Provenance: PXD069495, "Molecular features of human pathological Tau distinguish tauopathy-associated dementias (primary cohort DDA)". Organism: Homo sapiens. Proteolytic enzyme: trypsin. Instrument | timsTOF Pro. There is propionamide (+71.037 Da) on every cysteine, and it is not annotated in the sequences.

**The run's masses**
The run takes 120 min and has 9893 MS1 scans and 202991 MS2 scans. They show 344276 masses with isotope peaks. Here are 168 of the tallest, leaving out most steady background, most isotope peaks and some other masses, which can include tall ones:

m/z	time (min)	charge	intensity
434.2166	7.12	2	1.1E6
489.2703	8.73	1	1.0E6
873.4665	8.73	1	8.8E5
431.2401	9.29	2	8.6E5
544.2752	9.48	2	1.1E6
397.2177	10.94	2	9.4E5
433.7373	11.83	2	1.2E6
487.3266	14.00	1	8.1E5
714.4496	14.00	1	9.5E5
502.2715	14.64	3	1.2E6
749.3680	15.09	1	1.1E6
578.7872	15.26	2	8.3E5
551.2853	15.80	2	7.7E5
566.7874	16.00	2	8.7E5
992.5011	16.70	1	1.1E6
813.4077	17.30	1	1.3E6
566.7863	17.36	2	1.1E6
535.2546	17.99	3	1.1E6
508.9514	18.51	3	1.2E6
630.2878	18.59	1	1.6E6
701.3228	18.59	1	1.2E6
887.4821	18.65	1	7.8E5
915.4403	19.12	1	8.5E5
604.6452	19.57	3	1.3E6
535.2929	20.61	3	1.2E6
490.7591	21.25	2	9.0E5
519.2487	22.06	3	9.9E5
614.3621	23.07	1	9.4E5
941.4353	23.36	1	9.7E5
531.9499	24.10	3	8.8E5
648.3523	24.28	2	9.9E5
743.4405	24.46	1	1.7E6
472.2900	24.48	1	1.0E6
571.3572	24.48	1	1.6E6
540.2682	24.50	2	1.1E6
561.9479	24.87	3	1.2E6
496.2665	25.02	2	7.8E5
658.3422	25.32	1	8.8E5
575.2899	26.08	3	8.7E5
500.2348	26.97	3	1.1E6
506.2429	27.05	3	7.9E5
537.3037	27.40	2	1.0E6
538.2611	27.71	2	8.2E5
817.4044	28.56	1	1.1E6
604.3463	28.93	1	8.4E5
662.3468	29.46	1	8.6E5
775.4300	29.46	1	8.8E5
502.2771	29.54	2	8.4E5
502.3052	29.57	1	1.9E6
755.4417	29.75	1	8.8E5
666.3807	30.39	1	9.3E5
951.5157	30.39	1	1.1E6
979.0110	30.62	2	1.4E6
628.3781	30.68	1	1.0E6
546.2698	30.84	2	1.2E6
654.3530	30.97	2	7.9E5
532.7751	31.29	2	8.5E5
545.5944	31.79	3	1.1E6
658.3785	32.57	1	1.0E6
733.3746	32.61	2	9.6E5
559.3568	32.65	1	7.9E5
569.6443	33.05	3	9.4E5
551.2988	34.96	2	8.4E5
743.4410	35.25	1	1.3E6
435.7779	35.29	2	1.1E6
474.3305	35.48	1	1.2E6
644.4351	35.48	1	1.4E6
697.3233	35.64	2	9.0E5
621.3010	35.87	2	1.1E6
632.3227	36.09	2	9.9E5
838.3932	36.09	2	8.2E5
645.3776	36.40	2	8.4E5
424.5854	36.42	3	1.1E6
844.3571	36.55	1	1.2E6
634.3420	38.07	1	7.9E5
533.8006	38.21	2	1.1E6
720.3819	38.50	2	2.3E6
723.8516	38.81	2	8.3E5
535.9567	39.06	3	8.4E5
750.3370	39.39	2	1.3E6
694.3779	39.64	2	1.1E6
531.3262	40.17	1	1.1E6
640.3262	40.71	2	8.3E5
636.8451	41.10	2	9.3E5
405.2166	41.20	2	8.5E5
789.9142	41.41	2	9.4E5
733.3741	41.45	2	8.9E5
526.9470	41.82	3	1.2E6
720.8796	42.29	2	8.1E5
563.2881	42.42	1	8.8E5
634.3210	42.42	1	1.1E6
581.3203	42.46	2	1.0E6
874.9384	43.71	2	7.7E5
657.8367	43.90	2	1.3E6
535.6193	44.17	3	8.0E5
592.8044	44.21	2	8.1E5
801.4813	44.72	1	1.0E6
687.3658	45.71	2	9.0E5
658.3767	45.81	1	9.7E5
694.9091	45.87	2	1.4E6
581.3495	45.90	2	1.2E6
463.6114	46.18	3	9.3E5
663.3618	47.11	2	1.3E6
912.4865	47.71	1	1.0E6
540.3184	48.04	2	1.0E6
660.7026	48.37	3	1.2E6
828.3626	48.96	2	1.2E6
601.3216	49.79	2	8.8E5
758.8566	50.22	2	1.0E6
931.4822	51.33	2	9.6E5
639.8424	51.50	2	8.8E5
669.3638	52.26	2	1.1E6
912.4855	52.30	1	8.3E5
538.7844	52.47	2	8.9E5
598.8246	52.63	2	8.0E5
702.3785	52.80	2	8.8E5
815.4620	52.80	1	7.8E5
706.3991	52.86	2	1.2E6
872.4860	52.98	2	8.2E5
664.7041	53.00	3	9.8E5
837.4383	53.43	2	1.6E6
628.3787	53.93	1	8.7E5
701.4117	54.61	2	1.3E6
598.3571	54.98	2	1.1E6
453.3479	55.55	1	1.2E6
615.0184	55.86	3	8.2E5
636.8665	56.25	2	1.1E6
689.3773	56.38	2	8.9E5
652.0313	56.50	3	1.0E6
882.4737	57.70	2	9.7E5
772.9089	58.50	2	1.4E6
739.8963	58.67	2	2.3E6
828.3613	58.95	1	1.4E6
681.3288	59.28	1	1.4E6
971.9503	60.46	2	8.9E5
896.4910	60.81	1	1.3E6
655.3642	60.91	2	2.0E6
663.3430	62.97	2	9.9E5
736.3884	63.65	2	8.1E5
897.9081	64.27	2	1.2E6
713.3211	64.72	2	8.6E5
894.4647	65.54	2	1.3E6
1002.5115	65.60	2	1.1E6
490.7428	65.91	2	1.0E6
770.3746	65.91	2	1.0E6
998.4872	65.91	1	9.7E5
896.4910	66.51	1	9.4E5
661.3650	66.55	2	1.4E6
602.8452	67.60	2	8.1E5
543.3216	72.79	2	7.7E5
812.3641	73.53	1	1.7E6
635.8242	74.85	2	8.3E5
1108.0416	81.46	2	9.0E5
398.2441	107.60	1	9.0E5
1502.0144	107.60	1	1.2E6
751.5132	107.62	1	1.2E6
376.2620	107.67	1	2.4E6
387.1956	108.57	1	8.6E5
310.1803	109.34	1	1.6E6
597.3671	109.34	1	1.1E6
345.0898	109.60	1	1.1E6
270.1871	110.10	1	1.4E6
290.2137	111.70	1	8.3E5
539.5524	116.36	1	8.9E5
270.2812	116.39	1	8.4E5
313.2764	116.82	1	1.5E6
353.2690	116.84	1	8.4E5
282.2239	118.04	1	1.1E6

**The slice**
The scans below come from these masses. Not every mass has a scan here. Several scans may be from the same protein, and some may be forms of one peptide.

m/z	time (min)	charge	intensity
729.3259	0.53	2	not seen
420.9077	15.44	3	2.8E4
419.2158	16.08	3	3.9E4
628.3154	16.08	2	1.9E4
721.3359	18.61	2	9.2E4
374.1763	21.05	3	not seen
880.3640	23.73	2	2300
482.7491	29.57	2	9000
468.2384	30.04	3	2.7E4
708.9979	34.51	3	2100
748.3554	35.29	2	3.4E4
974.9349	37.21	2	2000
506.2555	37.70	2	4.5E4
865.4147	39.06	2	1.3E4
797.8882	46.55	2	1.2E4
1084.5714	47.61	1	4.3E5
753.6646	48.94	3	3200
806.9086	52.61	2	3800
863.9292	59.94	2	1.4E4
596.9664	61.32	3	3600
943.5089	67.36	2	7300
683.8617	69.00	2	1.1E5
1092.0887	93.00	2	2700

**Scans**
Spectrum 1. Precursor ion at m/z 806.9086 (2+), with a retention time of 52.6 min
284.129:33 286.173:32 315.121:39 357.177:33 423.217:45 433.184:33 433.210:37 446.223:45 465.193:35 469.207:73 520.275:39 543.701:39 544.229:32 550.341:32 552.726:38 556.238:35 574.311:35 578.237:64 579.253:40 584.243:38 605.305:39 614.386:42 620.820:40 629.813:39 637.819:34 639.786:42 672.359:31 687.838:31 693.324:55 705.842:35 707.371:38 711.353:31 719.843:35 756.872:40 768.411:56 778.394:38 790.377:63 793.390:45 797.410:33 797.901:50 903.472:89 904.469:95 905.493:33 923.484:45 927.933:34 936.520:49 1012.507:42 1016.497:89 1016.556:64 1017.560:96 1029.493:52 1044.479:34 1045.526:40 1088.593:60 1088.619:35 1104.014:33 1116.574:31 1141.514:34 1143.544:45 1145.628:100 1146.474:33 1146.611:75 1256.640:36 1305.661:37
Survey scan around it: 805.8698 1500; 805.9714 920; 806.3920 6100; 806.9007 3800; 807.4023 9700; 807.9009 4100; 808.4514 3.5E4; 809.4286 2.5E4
Best match: GPEGQGAILLVNCDR [confident]
Annotated peaks: {"1017.560": "b11-H2O", "904.469": "y7 isotope", "903.472": "y7", "469.207": "b5", "1016.556": "y8", "578.237": "y4", "790.377": "y6", "693.324": "b8-NH3", "797.901": "precursor-H2O 2+", "936.520": "b10", "579.253": "b7-H2O", "778.394": "y14 2+", "1305.661": "b13-H2O", "284.129": "b3"}

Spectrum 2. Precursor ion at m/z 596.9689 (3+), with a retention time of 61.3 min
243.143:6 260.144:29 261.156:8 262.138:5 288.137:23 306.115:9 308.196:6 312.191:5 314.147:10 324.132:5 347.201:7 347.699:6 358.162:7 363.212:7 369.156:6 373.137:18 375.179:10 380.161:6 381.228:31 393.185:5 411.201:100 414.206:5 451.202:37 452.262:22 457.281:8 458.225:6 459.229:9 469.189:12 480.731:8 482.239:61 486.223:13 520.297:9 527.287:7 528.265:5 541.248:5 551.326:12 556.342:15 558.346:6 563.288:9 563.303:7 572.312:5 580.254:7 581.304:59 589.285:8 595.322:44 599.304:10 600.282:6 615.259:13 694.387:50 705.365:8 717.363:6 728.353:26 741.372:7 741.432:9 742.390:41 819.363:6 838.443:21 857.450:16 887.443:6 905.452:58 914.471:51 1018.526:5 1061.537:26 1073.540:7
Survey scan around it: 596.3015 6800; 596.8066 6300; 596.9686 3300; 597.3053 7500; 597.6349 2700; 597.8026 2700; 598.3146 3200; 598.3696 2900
Best match: IQDEIEFGYIEAPHK [confident]
Annotated peaks: {"581.304": "y5", "914.471": "y8", "694.387": "y6", "381.228": "y3", "728.353": "b6", "1061.537": "y9", "452.262": "y4", "373.137": "internal QDE", "857.450": "y7", "486.223": "b4", "469.189": "b4-NH3", "599.304": "b5", "563.288": "y5-H2O", "358.162": "internal DEI", "363.212": "y3-H2O", "458.225": "a4", "347.699": "y6 2+"}

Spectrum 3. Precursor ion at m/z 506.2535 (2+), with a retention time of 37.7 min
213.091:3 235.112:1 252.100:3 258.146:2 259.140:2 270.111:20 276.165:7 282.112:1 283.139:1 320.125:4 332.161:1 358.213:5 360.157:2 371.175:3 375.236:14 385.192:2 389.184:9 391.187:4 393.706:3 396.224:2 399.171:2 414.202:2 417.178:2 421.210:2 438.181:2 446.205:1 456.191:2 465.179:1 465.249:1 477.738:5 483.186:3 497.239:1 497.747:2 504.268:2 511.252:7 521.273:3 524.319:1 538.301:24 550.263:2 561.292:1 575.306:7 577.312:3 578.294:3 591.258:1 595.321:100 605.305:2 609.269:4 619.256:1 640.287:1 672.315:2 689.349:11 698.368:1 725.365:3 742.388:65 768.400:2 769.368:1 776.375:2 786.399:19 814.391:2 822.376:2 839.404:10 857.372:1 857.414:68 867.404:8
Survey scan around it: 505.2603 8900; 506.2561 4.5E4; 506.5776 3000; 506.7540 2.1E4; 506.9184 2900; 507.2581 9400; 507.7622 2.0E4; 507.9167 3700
Best match: GPDFGYVTR [confident]
Annotated peaks: {"595.321": "y5", "857.414": "y7", "742.388": "y6", "538.301": "y4", "270.111": "b3", "375.236": "y3", "839.404": "y7-H2O", "389.184": "a4", "276.165": "y2", "358.213": "y3-NH3", "477.738": "y8 2+", "320.125": "internal DFG", "252.100": "b3-H2O", "577.312": "y5-H2O", "521.273": "y4-NH3", "483.186": "internal DFGY", "725.365": "y6-NH3", "578.294": "y5-NH3", "421.210": "internal GYVT", "456.191": "b5-H2O", "417.178": "b4", "259.140": "y2-NH3", "360.157": "internal PDF", "399.171": "b4-H2O", "619.256": "b6-H2O", "497.239": "precursor-H2O 2+"}

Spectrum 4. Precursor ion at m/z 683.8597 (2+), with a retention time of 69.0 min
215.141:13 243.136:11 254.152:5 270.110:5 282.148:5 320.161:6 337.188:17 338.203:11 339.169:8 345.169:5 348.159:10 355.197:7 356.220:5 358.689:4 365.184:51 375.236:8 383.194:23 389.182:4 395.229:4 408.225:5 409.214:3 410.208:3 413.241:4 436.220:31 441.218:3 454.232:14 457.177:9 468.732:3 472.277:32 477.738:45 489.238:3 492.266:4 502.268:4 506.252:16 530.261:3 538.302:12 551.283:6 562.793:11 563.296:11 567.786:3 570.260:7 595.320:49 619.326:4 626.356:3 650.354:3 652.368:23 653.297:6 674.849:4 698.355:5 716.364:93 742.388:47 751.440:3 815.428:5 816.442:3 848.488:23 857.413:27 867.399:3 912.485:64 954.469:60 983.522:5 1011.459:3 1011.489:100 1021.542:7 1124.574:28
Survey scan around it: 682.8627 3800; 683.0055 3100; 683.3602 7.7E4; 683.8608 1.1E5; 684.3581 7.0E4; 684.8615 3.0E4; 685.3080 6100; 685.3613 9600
Compared with scan 3, this peptide measures about 355.21 Da heavier. The peaks in common include that scan's y3, y4, y5, y6, y7 and y8 2+.
Best match: ELLGPDFGYVTR [confident]
Annotated peaks: {"1011.489": "y9", "954.469": "y8", "595.320": "y5", "742.388": "y6", "477.738": "y8 2+", "1124.574": "y10", "857.413": "y7", "383.194": "internal LGPD", "506.252": "y9 2+", "215.141": "a2", "538.302": "y4", "338.203": "b3-H2O", "563.296": "y10 2+ isotope", "243.136": "b2", "562.793": "y10 2+", "375.236": "y3", "320.161": "internal GYV", "270.110": "internal GPD", "356.220": "b3", "395.229": "b4-H2O", "619.326": "y11 2+", "413.241": "b4", "674.849": "precursor-H2O 2+", "468.732": "y8-H2O 2+"}

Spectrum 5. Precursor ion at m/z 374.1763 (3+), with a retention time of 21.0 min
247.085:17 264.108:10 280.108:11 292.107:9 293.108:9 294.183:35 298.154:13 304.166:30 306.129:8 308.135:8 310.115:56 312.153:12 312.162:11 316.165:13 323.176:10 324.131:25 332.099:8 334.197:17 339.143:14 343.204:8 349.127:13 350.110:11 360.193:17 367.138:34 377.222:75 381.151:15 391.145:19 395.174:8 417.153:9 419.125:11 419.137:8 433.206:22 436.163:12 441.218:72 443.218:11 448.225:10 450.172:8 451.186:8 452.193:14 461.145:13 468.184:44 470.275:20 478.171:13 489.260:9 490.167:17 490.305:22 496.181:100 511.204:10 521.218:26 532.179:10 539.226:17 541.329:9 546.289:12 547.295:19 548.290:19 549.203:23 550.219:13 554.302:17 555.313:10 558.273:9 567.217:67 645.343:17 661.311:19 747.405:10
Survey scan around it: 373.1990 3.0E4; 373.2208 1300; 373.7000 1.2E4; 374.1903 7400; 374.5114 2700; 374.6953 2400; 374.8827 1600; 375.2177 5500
Best match: DGHGEAIM[Oxidation]FK [confident]
Annotated peaks: {"496.181": "b5", "377.222": "y3-CH4SO", "441.218": "y3", "567.217": "b6", "310.115": "b3", "468.184": "a5", "294.183": "y2", "367.138": "b4", "324.131": "internal HGE", "549.203": "b6-H2O", "490.305": "y4-CH4SO", "554.302": "y4", "539.226": "a6", "381.151": "internal GHGE", "339.143": "a4", "478.171": "b5-H2O", "349.127": "b4-H2O", "747.405": "y7-CH4SO", "292.107": "b3-H2O"}

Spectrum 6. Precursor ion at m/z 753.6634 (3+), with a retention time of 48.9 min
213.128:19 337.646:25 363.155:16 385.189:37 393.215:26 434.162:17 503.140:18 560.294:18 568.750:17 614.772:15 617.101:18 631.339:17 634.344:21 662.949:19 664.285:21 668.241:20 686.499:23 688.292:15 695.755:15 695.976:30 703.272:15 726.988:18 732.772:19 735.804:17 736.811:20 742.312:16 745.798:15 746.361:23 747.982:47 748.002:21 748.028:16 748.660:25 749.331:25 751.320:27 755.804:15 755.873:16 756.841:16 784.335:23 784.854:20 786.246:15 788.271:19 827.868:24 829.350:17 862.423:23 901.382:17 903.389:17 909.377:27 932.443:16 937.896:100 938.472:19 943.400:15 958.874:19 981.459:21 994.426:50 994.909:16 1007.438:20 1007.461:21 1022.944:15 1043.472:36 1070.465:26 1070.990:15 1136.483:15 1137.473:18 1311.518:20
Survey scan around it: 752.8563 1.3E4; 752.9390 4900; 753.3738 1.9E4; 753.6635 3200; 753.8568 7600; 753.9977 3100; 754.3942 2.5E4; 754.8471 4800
Best match: CPIGYSGLSCESCDAHFTR [confident]
Annotated peaks: {"937.896": "y16 2+", "994.426": "y17 2+", "747.982": "precursor-NH3 3+", "385.189": "b3", "909.377": "y15 2+", "749.331": "b7", "827.868": "y14 2+", "746.361": "y6", "784.335": "y13 2+", "862.423": "b8", "1007.438": "y8", "560.294": "y4", "903.389": "y7-NH3", "568.750": "y9 2+", "631.339": "y5", "1136.483": "y9"}

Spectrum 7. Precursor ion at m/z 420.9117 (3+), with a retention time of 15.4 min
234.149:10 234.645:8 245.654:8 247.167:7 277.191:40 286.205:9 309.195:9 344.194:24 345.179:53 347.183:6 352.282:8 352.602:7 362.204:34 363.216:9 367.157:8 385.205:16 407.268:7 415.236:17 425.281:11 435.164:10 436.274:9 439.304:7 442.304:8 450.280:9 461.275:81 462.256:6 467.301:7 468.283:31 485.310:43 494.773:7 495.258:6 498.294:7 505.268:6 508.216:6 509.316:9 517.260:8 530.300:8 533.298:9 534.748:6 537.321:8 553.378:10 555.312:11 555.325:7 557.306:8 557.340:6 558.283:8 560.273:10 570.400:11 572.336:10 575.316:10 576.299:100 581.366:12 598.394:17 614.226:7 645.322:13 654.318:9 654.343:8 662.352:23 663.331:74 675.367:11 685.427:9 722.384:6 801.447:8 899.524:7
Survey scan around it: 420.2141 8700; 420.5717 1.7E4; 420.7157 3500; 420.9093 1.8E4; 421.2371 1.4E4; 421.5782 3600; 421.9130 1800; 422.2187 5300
Best match: none found

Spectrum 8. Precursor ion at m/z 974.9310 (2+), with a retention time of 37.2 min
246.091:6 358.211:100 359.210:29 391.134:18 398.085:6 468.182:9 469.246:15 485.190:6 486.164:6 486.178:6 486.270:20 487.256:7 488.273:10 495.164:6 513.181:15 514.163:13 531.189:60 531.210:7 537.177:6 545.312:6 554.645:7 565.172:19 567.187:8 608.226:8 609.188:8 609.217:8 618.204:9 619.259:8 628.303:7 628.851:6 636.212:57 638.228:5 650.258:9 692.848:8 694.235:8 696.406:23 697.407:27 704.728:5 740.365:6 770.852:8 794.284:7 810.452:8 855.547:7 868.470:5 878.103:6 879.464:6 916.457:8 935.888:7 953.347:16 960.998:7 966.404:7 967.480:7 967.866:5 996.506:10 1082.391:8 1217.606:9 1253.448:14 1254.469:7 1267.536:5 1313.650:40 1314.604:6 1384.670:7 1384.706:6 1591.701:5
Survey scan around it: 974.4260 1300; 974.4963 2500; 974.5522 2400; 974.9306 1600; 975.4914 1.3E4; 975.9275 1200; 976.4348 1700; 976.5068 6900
Best match: CESCAPGYEGNPIQPGGK [confident]
Annotated peaks: {"358.211": "y4", "636.212": "b5", "1313.650": "y13", "696.406": "y7", "486.270": "y5", "565.172": "b4", "391.134": "b3", "953.347": "b8", "469.246": "y5-NH3", "1253.448": "b11", "996.506": "y10", "618.204": "b5-H2O", "810.452": "y8", "692.848": "y14 2+", "1082.391": "b9", "770.852": "y15-H2O 2+", "1384.670": "y14", "966.404": "precursor-NH3 2+", "537.177": "a4", "246.091": "internal CA"}

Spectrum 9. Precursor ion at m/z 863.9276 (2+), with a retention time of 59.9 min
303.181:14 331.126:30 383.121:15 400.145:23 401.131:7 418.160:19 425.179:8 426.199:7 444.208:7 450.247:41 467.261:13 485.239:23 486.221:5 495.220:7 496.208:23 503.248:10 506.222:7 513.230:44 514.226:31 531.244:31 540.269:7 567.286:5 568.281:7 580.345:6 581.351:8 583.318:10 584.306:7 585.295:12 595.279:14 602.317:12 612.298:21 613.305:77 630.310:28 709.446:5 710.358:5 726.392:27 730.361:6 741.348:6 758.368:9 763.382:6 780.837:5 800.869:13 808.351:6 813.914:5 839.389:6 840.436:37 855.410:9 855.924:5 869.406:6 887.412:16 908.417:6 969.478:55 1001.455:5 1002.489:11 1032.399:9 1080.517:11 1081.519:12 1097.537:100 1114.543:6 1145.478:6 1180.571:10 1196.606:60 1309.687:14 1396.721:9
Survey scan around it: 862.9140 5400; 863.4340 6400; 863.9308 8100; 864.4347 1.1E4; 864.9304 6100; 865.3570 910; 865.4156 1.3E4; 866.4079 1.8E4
Best match: SNESLVQENLYFQR [confident]
Annotated peaks: {"1097.537": "y8", "613.305": "y4", "1196.606": "y9", "969.478": "y7", "513.230": "b5-H2O", "450.247": "y3", "840.436": "y6", "531.244": "b5", "331.126": "b3", "630.310": "b6", "726.392": "y5", "400.145": "b4-H2O", "485.239": "y7 2+", "612.298": "b6-H2O", "418.160": "b4", "887.412": "b8", "303.181": "y2", "1309.687": "y10", "1081.519": "y8-NH3 isotope", "602.317": "a6", "1080.517": "y8-NH3", "503.248": "a5", "758.368": "b7", "855.410": "precursor-NH3 2+", "1396.721": "y11", "444.208": "internal NESL", "401.131": "b4-NH3", "540.269": "y8-H2O 2+", "869.406": "b8-H2O", "763.382": "y12 2+", "1114.543": "b10", "741.348": "b7-NH3", "1001.455": "b9"}

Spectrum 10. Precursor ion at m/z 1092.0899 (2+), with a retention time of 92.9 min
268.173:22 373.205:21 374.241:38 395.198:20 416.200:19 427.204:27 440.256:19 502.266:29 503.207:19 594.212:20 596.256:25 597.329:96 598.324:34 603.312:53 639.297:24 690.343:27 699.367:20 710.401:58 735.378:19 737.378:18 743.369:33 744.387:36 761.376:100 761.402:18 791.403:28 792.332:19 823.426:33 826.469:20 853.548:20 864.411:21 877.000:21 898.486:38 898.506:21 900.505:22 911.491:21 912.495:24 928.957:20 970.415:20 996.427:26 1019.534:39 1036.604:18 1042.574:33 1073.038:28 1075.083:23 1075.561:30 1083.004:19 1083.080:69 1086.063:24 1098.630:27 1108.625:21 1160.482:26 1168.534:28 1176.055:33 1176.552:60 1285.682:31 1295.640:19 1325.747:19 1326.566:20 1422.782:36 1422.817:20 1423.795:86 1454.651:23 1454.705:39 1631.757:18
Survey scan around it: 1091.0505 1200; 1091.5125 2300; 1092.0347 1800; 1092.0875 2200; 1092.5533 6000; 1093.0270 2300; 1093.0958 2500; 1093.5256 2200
Best match: TPSFGISAPQVSIPDVNVNLK [probable]
Annotated peaks: {"761.376": "b8", "1083.080": "precursor-H2O 2+", "603.312": "b6", "374.241": "y3", "1422.782": "y13", "743.369": "b8-H2O", "1285.682": "b13", "502.266": "internal PSFGI", "690.343": "b7", "1098.630": "y10", "898.506": "y8", "1325.747": "y12"}

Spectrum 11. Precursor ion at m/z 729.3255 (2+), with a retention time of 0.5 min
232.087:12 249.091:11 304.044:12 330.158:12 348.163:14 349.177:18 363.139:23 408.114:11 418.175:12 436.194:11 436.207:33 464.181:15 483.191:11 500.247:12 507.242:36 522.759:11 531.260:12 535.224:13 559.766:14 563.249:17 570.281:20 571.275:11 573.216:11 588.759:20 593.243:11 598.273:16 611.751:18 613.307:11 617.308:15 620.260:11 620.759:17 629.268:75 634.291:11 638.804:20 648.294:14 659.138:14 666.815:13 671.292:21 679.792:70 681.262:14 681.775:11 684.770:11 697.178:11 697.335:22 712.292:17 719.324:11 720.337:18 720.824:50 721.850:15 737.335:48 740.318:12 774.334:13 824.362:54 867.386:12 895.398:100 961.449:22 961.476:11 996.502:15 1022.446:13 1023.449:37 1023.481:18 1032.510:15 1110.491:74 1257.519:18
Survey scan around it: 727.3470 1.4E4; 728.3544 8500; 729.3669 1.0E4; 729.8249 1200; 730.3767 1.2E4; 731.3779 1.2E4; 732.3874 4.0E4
Best match: VTM[Oxidation]SQASTEASSDK [confident]
Annotated peaks: {"895.398": "y9", "629.268": "y12 2+", "1110.491": "y11", "679.792": "y13 2+", "824.362": "y8", "720.824": "precursor-NH3 2+", "737.335": "y7", "1023.449": "y10", "507.242": "y5", "436.207": "y4", "1257.519": "y12", "349.177": "y3", "563.249": "b5", "620.759": "y12-NH3 2+", "464.181": "internal TM[Oxidation]SQ", "348.163": "b3", "1022.446": "b10", "249.091": "internal TM[Oxidation]", "719.324": "y7-H2O", "620.260": "y12-H2O 2+", "634.291": "b6"}

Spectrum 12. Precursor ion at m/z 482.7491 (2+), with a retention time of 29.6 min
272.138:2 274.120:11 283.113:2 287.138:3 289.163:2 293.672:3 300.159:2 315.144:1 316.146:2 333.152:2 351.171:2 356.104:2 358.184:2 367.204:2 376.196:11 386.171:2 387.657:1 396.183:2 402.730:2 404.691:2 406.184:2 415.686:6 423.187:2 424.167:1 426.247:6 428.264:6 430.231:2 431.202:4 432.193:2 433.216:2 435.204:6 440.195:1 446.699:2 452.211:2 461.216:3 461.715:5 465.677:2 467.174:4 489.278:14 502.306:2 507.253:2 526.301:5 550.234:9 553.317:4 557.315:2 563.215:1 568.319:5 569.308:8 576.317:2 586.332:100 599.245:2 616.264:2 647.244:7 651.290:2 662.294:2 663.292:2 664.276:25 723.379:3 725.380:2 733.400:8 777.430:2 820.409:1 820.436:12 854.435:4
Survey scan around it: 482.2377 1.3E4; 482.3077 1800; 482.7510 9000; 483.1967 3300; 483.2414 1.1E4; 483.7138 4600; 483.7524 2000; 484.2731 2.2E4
Best match: GSSFPLSGGR [confident]
Annotated peaks: {"586.332": "y6", "489.278": "y5", "820.436": "y8", "376.196": "y4", "733.400": "y7", "569.308": "y6-NH3", "568.319": "y6-H2O", "293.672": "y6 2+", "289.163": "y3", "358.184": "y4-H2O", "272.138": "y3-NH3", "367.204": "y7 2+"}

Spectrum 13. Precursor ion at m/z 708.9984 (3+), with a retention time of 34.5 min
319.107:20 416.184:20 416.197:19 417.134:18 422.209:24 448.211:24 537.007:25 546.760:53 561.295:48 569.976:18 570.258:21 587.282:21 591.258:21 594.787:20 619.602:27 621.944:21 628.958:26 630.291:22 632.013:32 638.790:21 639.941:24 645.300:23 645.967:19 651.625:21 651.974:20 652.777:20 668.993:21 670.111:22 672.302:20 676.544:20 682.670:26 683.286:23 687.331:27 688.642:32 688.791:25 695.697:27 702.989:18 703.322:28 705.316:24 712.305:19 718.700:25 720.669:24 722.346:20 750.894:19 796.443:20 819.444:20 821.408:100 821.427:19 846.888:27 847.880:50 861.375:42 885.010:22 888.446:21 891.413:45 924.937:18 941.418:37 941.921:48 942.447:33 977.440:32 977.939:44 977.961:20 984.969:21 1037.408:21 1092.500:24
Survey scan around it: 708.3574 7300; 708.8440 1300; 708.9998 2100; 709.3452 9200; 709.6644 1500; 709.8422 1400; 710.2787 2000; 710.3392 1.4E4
Best match: ATATSCRPCPCPYIDASR [probable]
Annotated peaks: {"821.408": "y7", "546.760": "y9 2+", "561.295": "y5", "941.921": "y15 2+ isotope", "941.418": "y15 2+", "977.440": "y8-H2O", "703.322": "precursor-H2O 3+ isotope", "1092.500": "y9", "448.211": "y4", "645.300": "internal PCPYI", "651.625": "y16 3+", "652.777": "b11 2+", "702.989": "precursor-H2O 3+"}

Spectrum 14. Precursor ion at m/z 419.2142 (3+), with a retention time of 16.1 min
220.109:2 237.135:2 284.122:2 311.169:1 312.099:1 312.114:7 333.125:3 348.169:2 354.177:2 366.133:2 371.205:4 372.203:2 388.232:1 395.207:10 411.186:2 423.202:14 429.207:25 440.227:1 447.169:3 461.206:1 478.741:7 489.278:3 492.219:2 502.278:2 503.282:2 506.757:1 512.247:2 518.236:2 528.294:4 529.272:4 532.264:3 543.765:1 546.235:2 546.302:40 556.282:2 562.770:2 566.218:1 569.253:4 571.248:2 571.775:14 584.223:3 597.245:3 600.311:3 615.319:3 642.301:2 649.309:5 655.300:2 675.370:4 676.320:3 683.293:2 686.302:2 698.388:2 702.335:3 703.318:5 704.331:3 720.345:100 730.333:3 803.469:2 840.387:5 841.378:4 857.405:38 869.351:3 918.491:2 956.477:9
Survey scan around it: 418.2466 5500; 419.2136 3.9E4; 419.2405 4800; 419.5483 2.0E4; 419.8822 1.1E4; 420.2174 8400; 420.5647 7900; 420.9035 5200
Best match: LGEVHCGTNVR [confident]
Annotated peaks: {"720.345": "y6", "546.302": "y5", "857.405": "y7", "429.207": "y7 2+", "423.202": "internal GEVH", "571.775": "y10 2+", "956.477": "y8", "478.741": "y8 2+", "312.114": "internal HC", "703.318": "y6-NH3", "840.387": "y7-NH3", "529.272": "y5-NH3", "371.205": "y3-NH3", "528.294": "y5-H2O", "489.278": "y4", "702.335": "y6-H2O", "447.169": "internal CGTN", "333.125": "internal CGT", "237.135": "internal VH", "562.770": "y10-H2O 2+", "388.232": "y3"}

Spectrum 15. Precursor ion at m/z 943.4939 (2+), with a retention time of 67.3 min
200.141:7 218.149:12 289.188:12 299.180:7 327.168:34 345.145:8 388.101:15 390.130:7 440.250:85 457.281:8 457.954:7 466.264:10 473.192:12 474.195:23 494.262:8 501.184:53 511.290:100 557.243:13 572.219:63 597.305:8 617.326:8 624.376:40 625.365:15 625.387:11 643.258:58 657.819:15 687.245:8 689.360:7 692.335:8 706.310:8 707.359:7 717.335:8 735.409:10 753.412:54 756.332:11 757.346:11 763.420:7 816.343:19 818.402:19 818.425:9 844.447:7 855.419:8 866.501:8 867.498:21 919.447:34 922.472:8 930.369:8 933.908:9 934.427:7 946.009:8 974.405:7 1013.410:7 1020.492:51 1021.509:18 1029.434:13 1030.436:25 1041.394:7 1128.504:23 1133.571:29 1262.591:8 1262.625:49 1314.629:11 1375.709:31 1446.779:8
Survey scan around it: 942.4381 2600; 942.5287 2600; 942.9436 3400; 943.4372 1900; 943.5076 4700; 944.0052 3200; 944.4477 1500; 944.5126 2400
Best match: unknown

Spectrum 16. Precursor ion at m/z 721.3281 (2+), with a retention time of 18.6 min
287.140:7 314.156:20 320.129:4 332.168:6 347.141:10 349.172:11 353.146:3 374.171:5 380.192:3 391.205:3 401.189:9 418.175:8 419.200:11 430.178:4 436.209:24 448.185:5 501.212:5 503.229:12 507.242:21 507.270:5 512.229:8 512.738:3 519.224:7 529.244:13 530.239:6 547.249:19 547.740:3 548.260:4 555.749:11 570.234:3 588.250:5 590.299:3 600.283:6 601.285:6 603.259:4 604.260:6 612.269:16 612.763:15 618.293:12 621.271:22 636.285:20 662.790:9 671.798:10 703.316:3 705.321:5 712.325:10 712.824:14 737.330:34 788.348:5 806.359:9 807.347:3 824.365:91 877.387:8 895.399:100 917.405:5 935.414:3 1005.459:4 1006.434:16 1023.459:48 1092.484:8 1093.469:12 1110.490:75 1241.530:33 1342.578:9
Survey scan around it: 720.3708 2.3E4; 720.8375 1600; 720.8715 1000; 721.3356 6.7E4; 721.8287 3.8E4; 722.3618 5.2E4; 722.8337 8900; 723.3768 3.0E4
Against scan 11, this peptide measures about 15.99 Da lighter. Shared peaks include that scan's y3, y4, y5, y7, y8, y9, y10 and y11. Moved by the same mass: scan 11's b3 to 332.168, b5 to 547.249, b6 to 618.293, b10 to 1006.434, y12 to 1241.530.
Best match: VTMSQASTEASSDK [confident]
Annotated peaks: {"895.399": "y9", "824.365": "y8", "1110.490": "y11", "1023.459": "y10", "737.330": "y7", "1241.530": "y12", "436.209": "y4", "621.271": "y12 2+", "507.242": "y5", "636.285": "y6", "314.156": "b3-H2O", "547.249": "b5", "1006.434": "b10", "612.269": "y12-H2O 2+", "612.763": "y12-NH3 2+", "712.824": "precursor-NH3 2+", "529.244": "b5-H2O", "618.293": "b6", "503.229": "y10-H2O 2+", "1093.469": "b11", "419.200": "b4", "349.172": "y3", "555.749": "y11 2+", "671.798": "y13 2+", "347.141": "internal MSQ", "712.325": "precursor-H2O 2+", "1342.578": "y13", "806.359": "b8", "662.790": "y13-H2O 2+", "401.189": "b4-H2O", "418.175": "internal MSQA", "877.387": "y9-H2O", "1092.484": "y11-H2O", "512.229": "y10 2+", "332.168": "b3", "600.283": "b6-H2O", "705.321": "b7", "917.405": "b9-H2O", "788.348": "b8-H2O", "448.185": "internal TMSQ", "320.129": "internal TMS", "1005.459": "y10-H2O", "590.299": "a6", "807.347": "y8-NH3", "935.414": "b9"}

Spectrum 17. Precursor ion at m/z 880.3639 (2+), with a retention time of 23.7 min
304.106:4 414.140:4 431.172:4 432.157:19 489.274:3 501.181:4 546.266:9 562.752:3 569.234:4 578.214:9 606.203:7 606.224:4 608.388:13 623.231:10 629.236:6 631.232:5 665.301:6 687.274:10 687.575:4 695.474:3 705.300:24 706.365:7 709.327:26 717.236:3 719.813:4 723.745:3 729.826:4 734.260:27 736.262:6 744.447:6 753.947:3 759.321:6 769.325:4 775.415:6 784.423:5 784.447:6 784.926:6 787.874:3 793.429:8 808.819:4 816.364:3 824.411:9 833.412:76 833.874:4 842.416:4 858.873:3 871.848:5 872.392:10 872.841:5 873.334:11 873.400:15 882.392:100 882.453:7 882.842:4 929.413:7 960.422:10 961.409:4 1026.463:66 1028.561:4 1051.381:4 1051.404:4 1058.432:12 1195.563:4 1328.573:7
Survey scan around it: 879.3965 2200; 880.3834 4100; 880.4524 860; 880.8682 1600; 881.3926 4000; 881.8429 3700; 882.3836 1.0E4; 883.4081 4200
Best match: CEQCQPGYYGDAQR [confident]
Annotated peaks: {"1026.463": "y9", "734.260": "b5", "709.327": "y6", "432.157": "b3", "872.392": "y7", "546.266": "y5", "606.203": "b4", "1328.573": "y11", "929.413": "y8", "871.848": "precursor-NH3 2+", "1051.404": "b8", "719.813": "y12-H2O 2+", "414.140": "b3-H2O", "431.172": "internal QCQ", "717.236": "b5-NH3"}

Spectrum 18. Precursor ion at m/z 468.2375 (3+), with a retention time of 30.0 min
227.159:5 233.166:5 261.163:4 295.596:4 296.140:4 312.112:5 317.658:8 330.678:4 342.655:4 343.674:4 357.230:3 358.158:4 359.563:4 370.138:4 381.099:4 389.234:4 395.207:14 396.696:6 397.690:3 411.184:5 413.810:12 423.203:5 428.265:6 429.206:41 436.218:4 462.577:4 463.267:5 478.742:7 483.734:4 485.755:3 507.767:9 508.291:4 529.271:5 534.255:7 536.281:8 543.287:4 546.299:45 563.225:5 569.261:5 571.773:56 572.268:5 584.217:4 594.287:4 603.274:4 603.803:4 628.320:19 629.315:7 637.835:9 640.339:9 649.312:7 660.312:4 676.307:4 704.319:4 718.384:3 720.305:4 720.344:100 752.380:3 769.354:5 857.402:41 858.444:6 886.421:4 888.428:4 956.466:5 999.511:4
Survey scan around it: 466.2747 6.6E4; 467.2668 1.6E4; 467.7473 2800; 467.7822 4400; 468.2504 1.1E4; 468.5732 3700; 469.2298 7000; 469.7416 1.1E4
Relative to scan 14, this peptide measures about 147.07 Da heavier. The peaks in common include that scan's y6, y8, y8 2+ and y10 2+.
Best match: FLGEVHCGTNVR [confident]
Annotated peaks: {"720.344": "y6", "571.773": "y10 2+", "546.299": "b5", "857.402": "b7", "429.206": "b7 2+", "628.320": "y11 2+", "534.255": "y9-H2O 2+", "478.742": "y8 2+", "312.112": "internal HC", "529.271": "y5-NH3", "423.203": "internal GEVH", "233.166": "a2", "956.466": "y8", "411.184": "internal VHC", "261.163": "b2"}

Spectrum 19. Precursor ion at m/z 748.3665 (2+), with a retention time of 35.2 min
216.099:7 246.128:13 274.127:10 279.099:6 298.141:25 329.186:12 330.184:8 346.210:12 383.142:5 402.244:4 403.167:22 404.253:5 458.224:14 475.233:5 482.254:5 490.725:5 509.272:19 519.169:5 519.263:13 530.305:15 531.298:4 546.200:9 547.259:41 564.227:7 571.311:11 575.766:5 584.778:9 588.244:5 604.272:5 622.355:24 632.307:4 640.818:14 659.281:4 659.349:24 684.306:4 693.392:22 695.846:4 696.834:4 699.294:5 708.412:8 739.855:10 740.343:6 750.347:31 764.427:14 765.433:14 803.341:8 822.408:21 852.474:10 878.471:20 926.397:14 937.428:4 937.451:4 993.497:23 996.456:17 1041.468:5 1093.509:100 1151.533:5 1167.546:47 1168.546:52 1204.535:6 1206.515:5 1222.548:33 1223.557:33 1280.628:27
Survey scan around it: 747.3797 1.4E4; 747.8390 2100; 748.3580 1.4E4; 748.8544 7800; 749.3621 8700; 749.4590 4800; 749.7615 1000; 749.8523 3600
Best match: SQICDNAALYAQK [confident]
Annotated peaks: {"1168.546": "y10 isotope", "1167.546": "y10", "1280.628": "y11", "622.355": "y5", "993.497": "y9", "693.392": "y6", "878.471": "y8", "509.272": "y4", "640.818": "y11 2+", "764.427": "y7", "346.210": "y3", "329.186": "b3", "739.855": "precursor-NH3 2+", "803.341": "b7", "216.099": "b2", "1204.535": "b11-NH3", "575.766": "y10-NH3 2+", "695.846": "y12-H2O 2+", "632.307": "y11-NH3 2+"}
Probable co-eluting peptide: VCEPCYEQLNR, charge 2, m/z 748.34; its peaks: y3 402.244, b3 403.167, y4 530.305, y5 659.349, y6 822.408, y7 996.456, y8 1093.509, y9 1222.548

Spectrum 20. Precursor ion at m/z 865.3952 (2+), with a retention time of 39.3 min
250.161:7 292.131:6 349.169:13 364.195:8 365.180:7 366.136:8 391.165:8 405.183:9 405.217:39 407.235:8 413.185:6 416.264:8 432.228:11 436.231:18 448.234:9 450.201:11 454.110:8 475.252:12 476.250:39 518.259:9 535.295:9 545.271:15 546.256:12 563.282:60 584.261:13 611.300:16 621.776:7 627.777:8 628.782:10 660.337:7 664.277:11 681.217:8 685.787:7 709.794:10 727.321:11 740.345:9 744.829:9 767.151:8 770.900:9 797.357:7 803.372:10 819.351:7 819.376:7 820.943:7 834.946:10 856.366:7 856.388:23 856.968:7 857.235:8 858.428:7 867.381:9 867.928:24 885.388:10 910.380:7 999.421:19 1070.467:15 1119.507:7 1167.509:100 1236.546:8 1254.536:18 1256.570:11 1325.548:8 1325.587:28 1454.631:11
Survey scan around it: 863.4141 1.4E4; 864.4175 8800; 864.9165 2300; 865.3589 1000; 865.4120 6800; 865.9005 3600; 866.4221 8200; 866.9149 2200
Best match: LYQASPADSGEYVCR [confident]
Annotated peaks: {"1167.509": "y10", "563.282": "b5", "476.250": "b4", "405.217": "b3", "1325.587": "y12", "856.388": "precursor-H2O 2+", "999.421": "y8", "1254.536": "y11", "611.300": "y4", "545.271": "b5-H2O", "1070.467": "y9", "584.261": "y10 2+", "349.169": "y2", "546.256": "b5-NH3", "450.201": "internal YQAS", "727.321": "y13 2+", "867.381": "y7-NH3", "448.234": "y3", "740.345": "y5", "1236.546": "y11-H2O", "627.777": "y11 2+", "797.357": "y6", "660.337": "b6", "1119.507": "b11", "292.131": "internal YQ"}

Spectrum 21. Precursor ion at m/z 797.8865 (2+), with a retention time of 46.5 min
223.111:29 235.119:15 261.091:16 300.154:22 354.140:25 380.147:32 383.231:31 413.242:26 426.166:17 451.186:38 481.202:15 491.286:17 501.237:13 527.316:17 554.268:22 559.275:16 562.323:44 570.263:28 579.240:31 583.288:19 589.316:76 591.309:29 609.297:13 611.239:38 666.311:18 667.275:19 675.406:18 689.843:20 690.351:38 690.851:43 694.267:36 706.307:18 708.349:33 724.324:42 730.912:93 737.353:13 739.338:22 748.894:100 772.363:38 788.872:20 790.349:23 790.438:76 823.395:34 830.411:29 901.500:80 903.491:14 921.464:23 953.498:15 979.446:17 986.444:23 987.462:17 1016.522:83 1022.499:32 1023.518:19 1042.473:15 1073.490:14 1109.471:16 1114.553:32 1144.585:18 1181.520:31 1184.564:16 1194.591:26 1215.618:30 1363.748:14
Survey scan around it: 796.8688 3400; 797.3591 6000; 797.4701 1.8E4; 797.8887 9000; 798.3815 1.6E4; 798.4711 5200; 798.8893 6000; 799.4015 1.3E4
Best match: SYEAQDPEIASLSGK [confident]
Annotated peaks: {"1016.522": "y10", "901.500": "y9", "562.323": "y6", "451.186": "b4", "694.267": "b6", "380.147": "b3", "579.240": "b5", "1215.618": "y12", "223.111": "a2", "788.872": "precursor-H2O 2+", "1144.585": "y11", "675.406": "y7", "491.286": "y5"}

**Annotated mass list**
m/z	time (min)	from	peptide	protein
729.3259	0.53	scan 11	VTM[Oxidation]SQASTEASSDK	PADI2
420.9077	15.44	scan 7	unknown	-
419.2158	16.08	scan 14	LGEVHCGTNVR	PADI2
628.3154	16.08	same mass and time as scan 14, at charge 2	LGEVHCGTNVR	PADI2
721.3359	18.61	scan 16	VTMSQASTEASSDK	PADI2
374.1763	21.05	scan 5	DGHGEAIM[Oxidation]FK	PADI2
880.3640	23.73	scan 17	CEQCQPGYYGDAQR	HSPG2
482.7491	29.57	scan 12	GSSFPLSGGR	PADI2
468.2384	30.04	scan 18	FLGEVHCGTNVR	PADI2
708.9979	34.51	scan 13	ATATSCRPCPCPYIDASR	HSPG2
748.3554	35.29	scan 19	SQICDNAALYAQK	CSE1L
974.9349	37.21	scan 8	CESCAPGYEGNPIQPGGK	HSPG2
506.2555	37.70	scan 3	GPDFGYVTR	PADI2 (or a close relative)
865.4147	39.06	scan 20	LYQASPADSGEYVCR	HSPG2
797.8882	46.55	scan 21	SYEAQDPEIASLSGK	C12orf57
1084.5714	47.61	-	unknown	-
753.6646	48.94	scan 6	CPIGYSGLSCESCDAHFTR	HSPG2
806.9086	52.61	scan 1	GPEGQGAILLVNCDR	PADI2
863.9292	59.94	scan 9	SNESLVQENLYFQR	PADI2
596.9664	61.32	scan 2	IQDEIEFGYIEAPHK	PADI2
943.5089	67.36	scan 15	unknown	-
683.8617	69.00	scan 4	ELLGPDFGYVTR	PADI2
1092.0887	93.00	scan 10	TPSFGISAPQVSIPDVNVNLK	AHNAK

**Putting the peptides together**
- Scans 1, 2, 3, 4, 5, 9, 11, 12, 14, 16 and 18: 10 peptides of Protein-arginine deiminase type-2 (PADI2, Q9Y2J8). These scans cover residues 79-92, 143-157, 349-363, 384-395, 432-441, 507-516, 533-546 and 641-652 of its 665 residues. 1 of the peptides could also come from a close relative.
- Scans 6, 8, 13, 17 and 20: 5 peptides of Basement membrane-specific heparan sulfate proteoglycan core protein (HSPG2, P98160). These scans cover residues 733-751, 806-823, 851-868, 1187-1200 and 2394-2408 of its 4391 residues.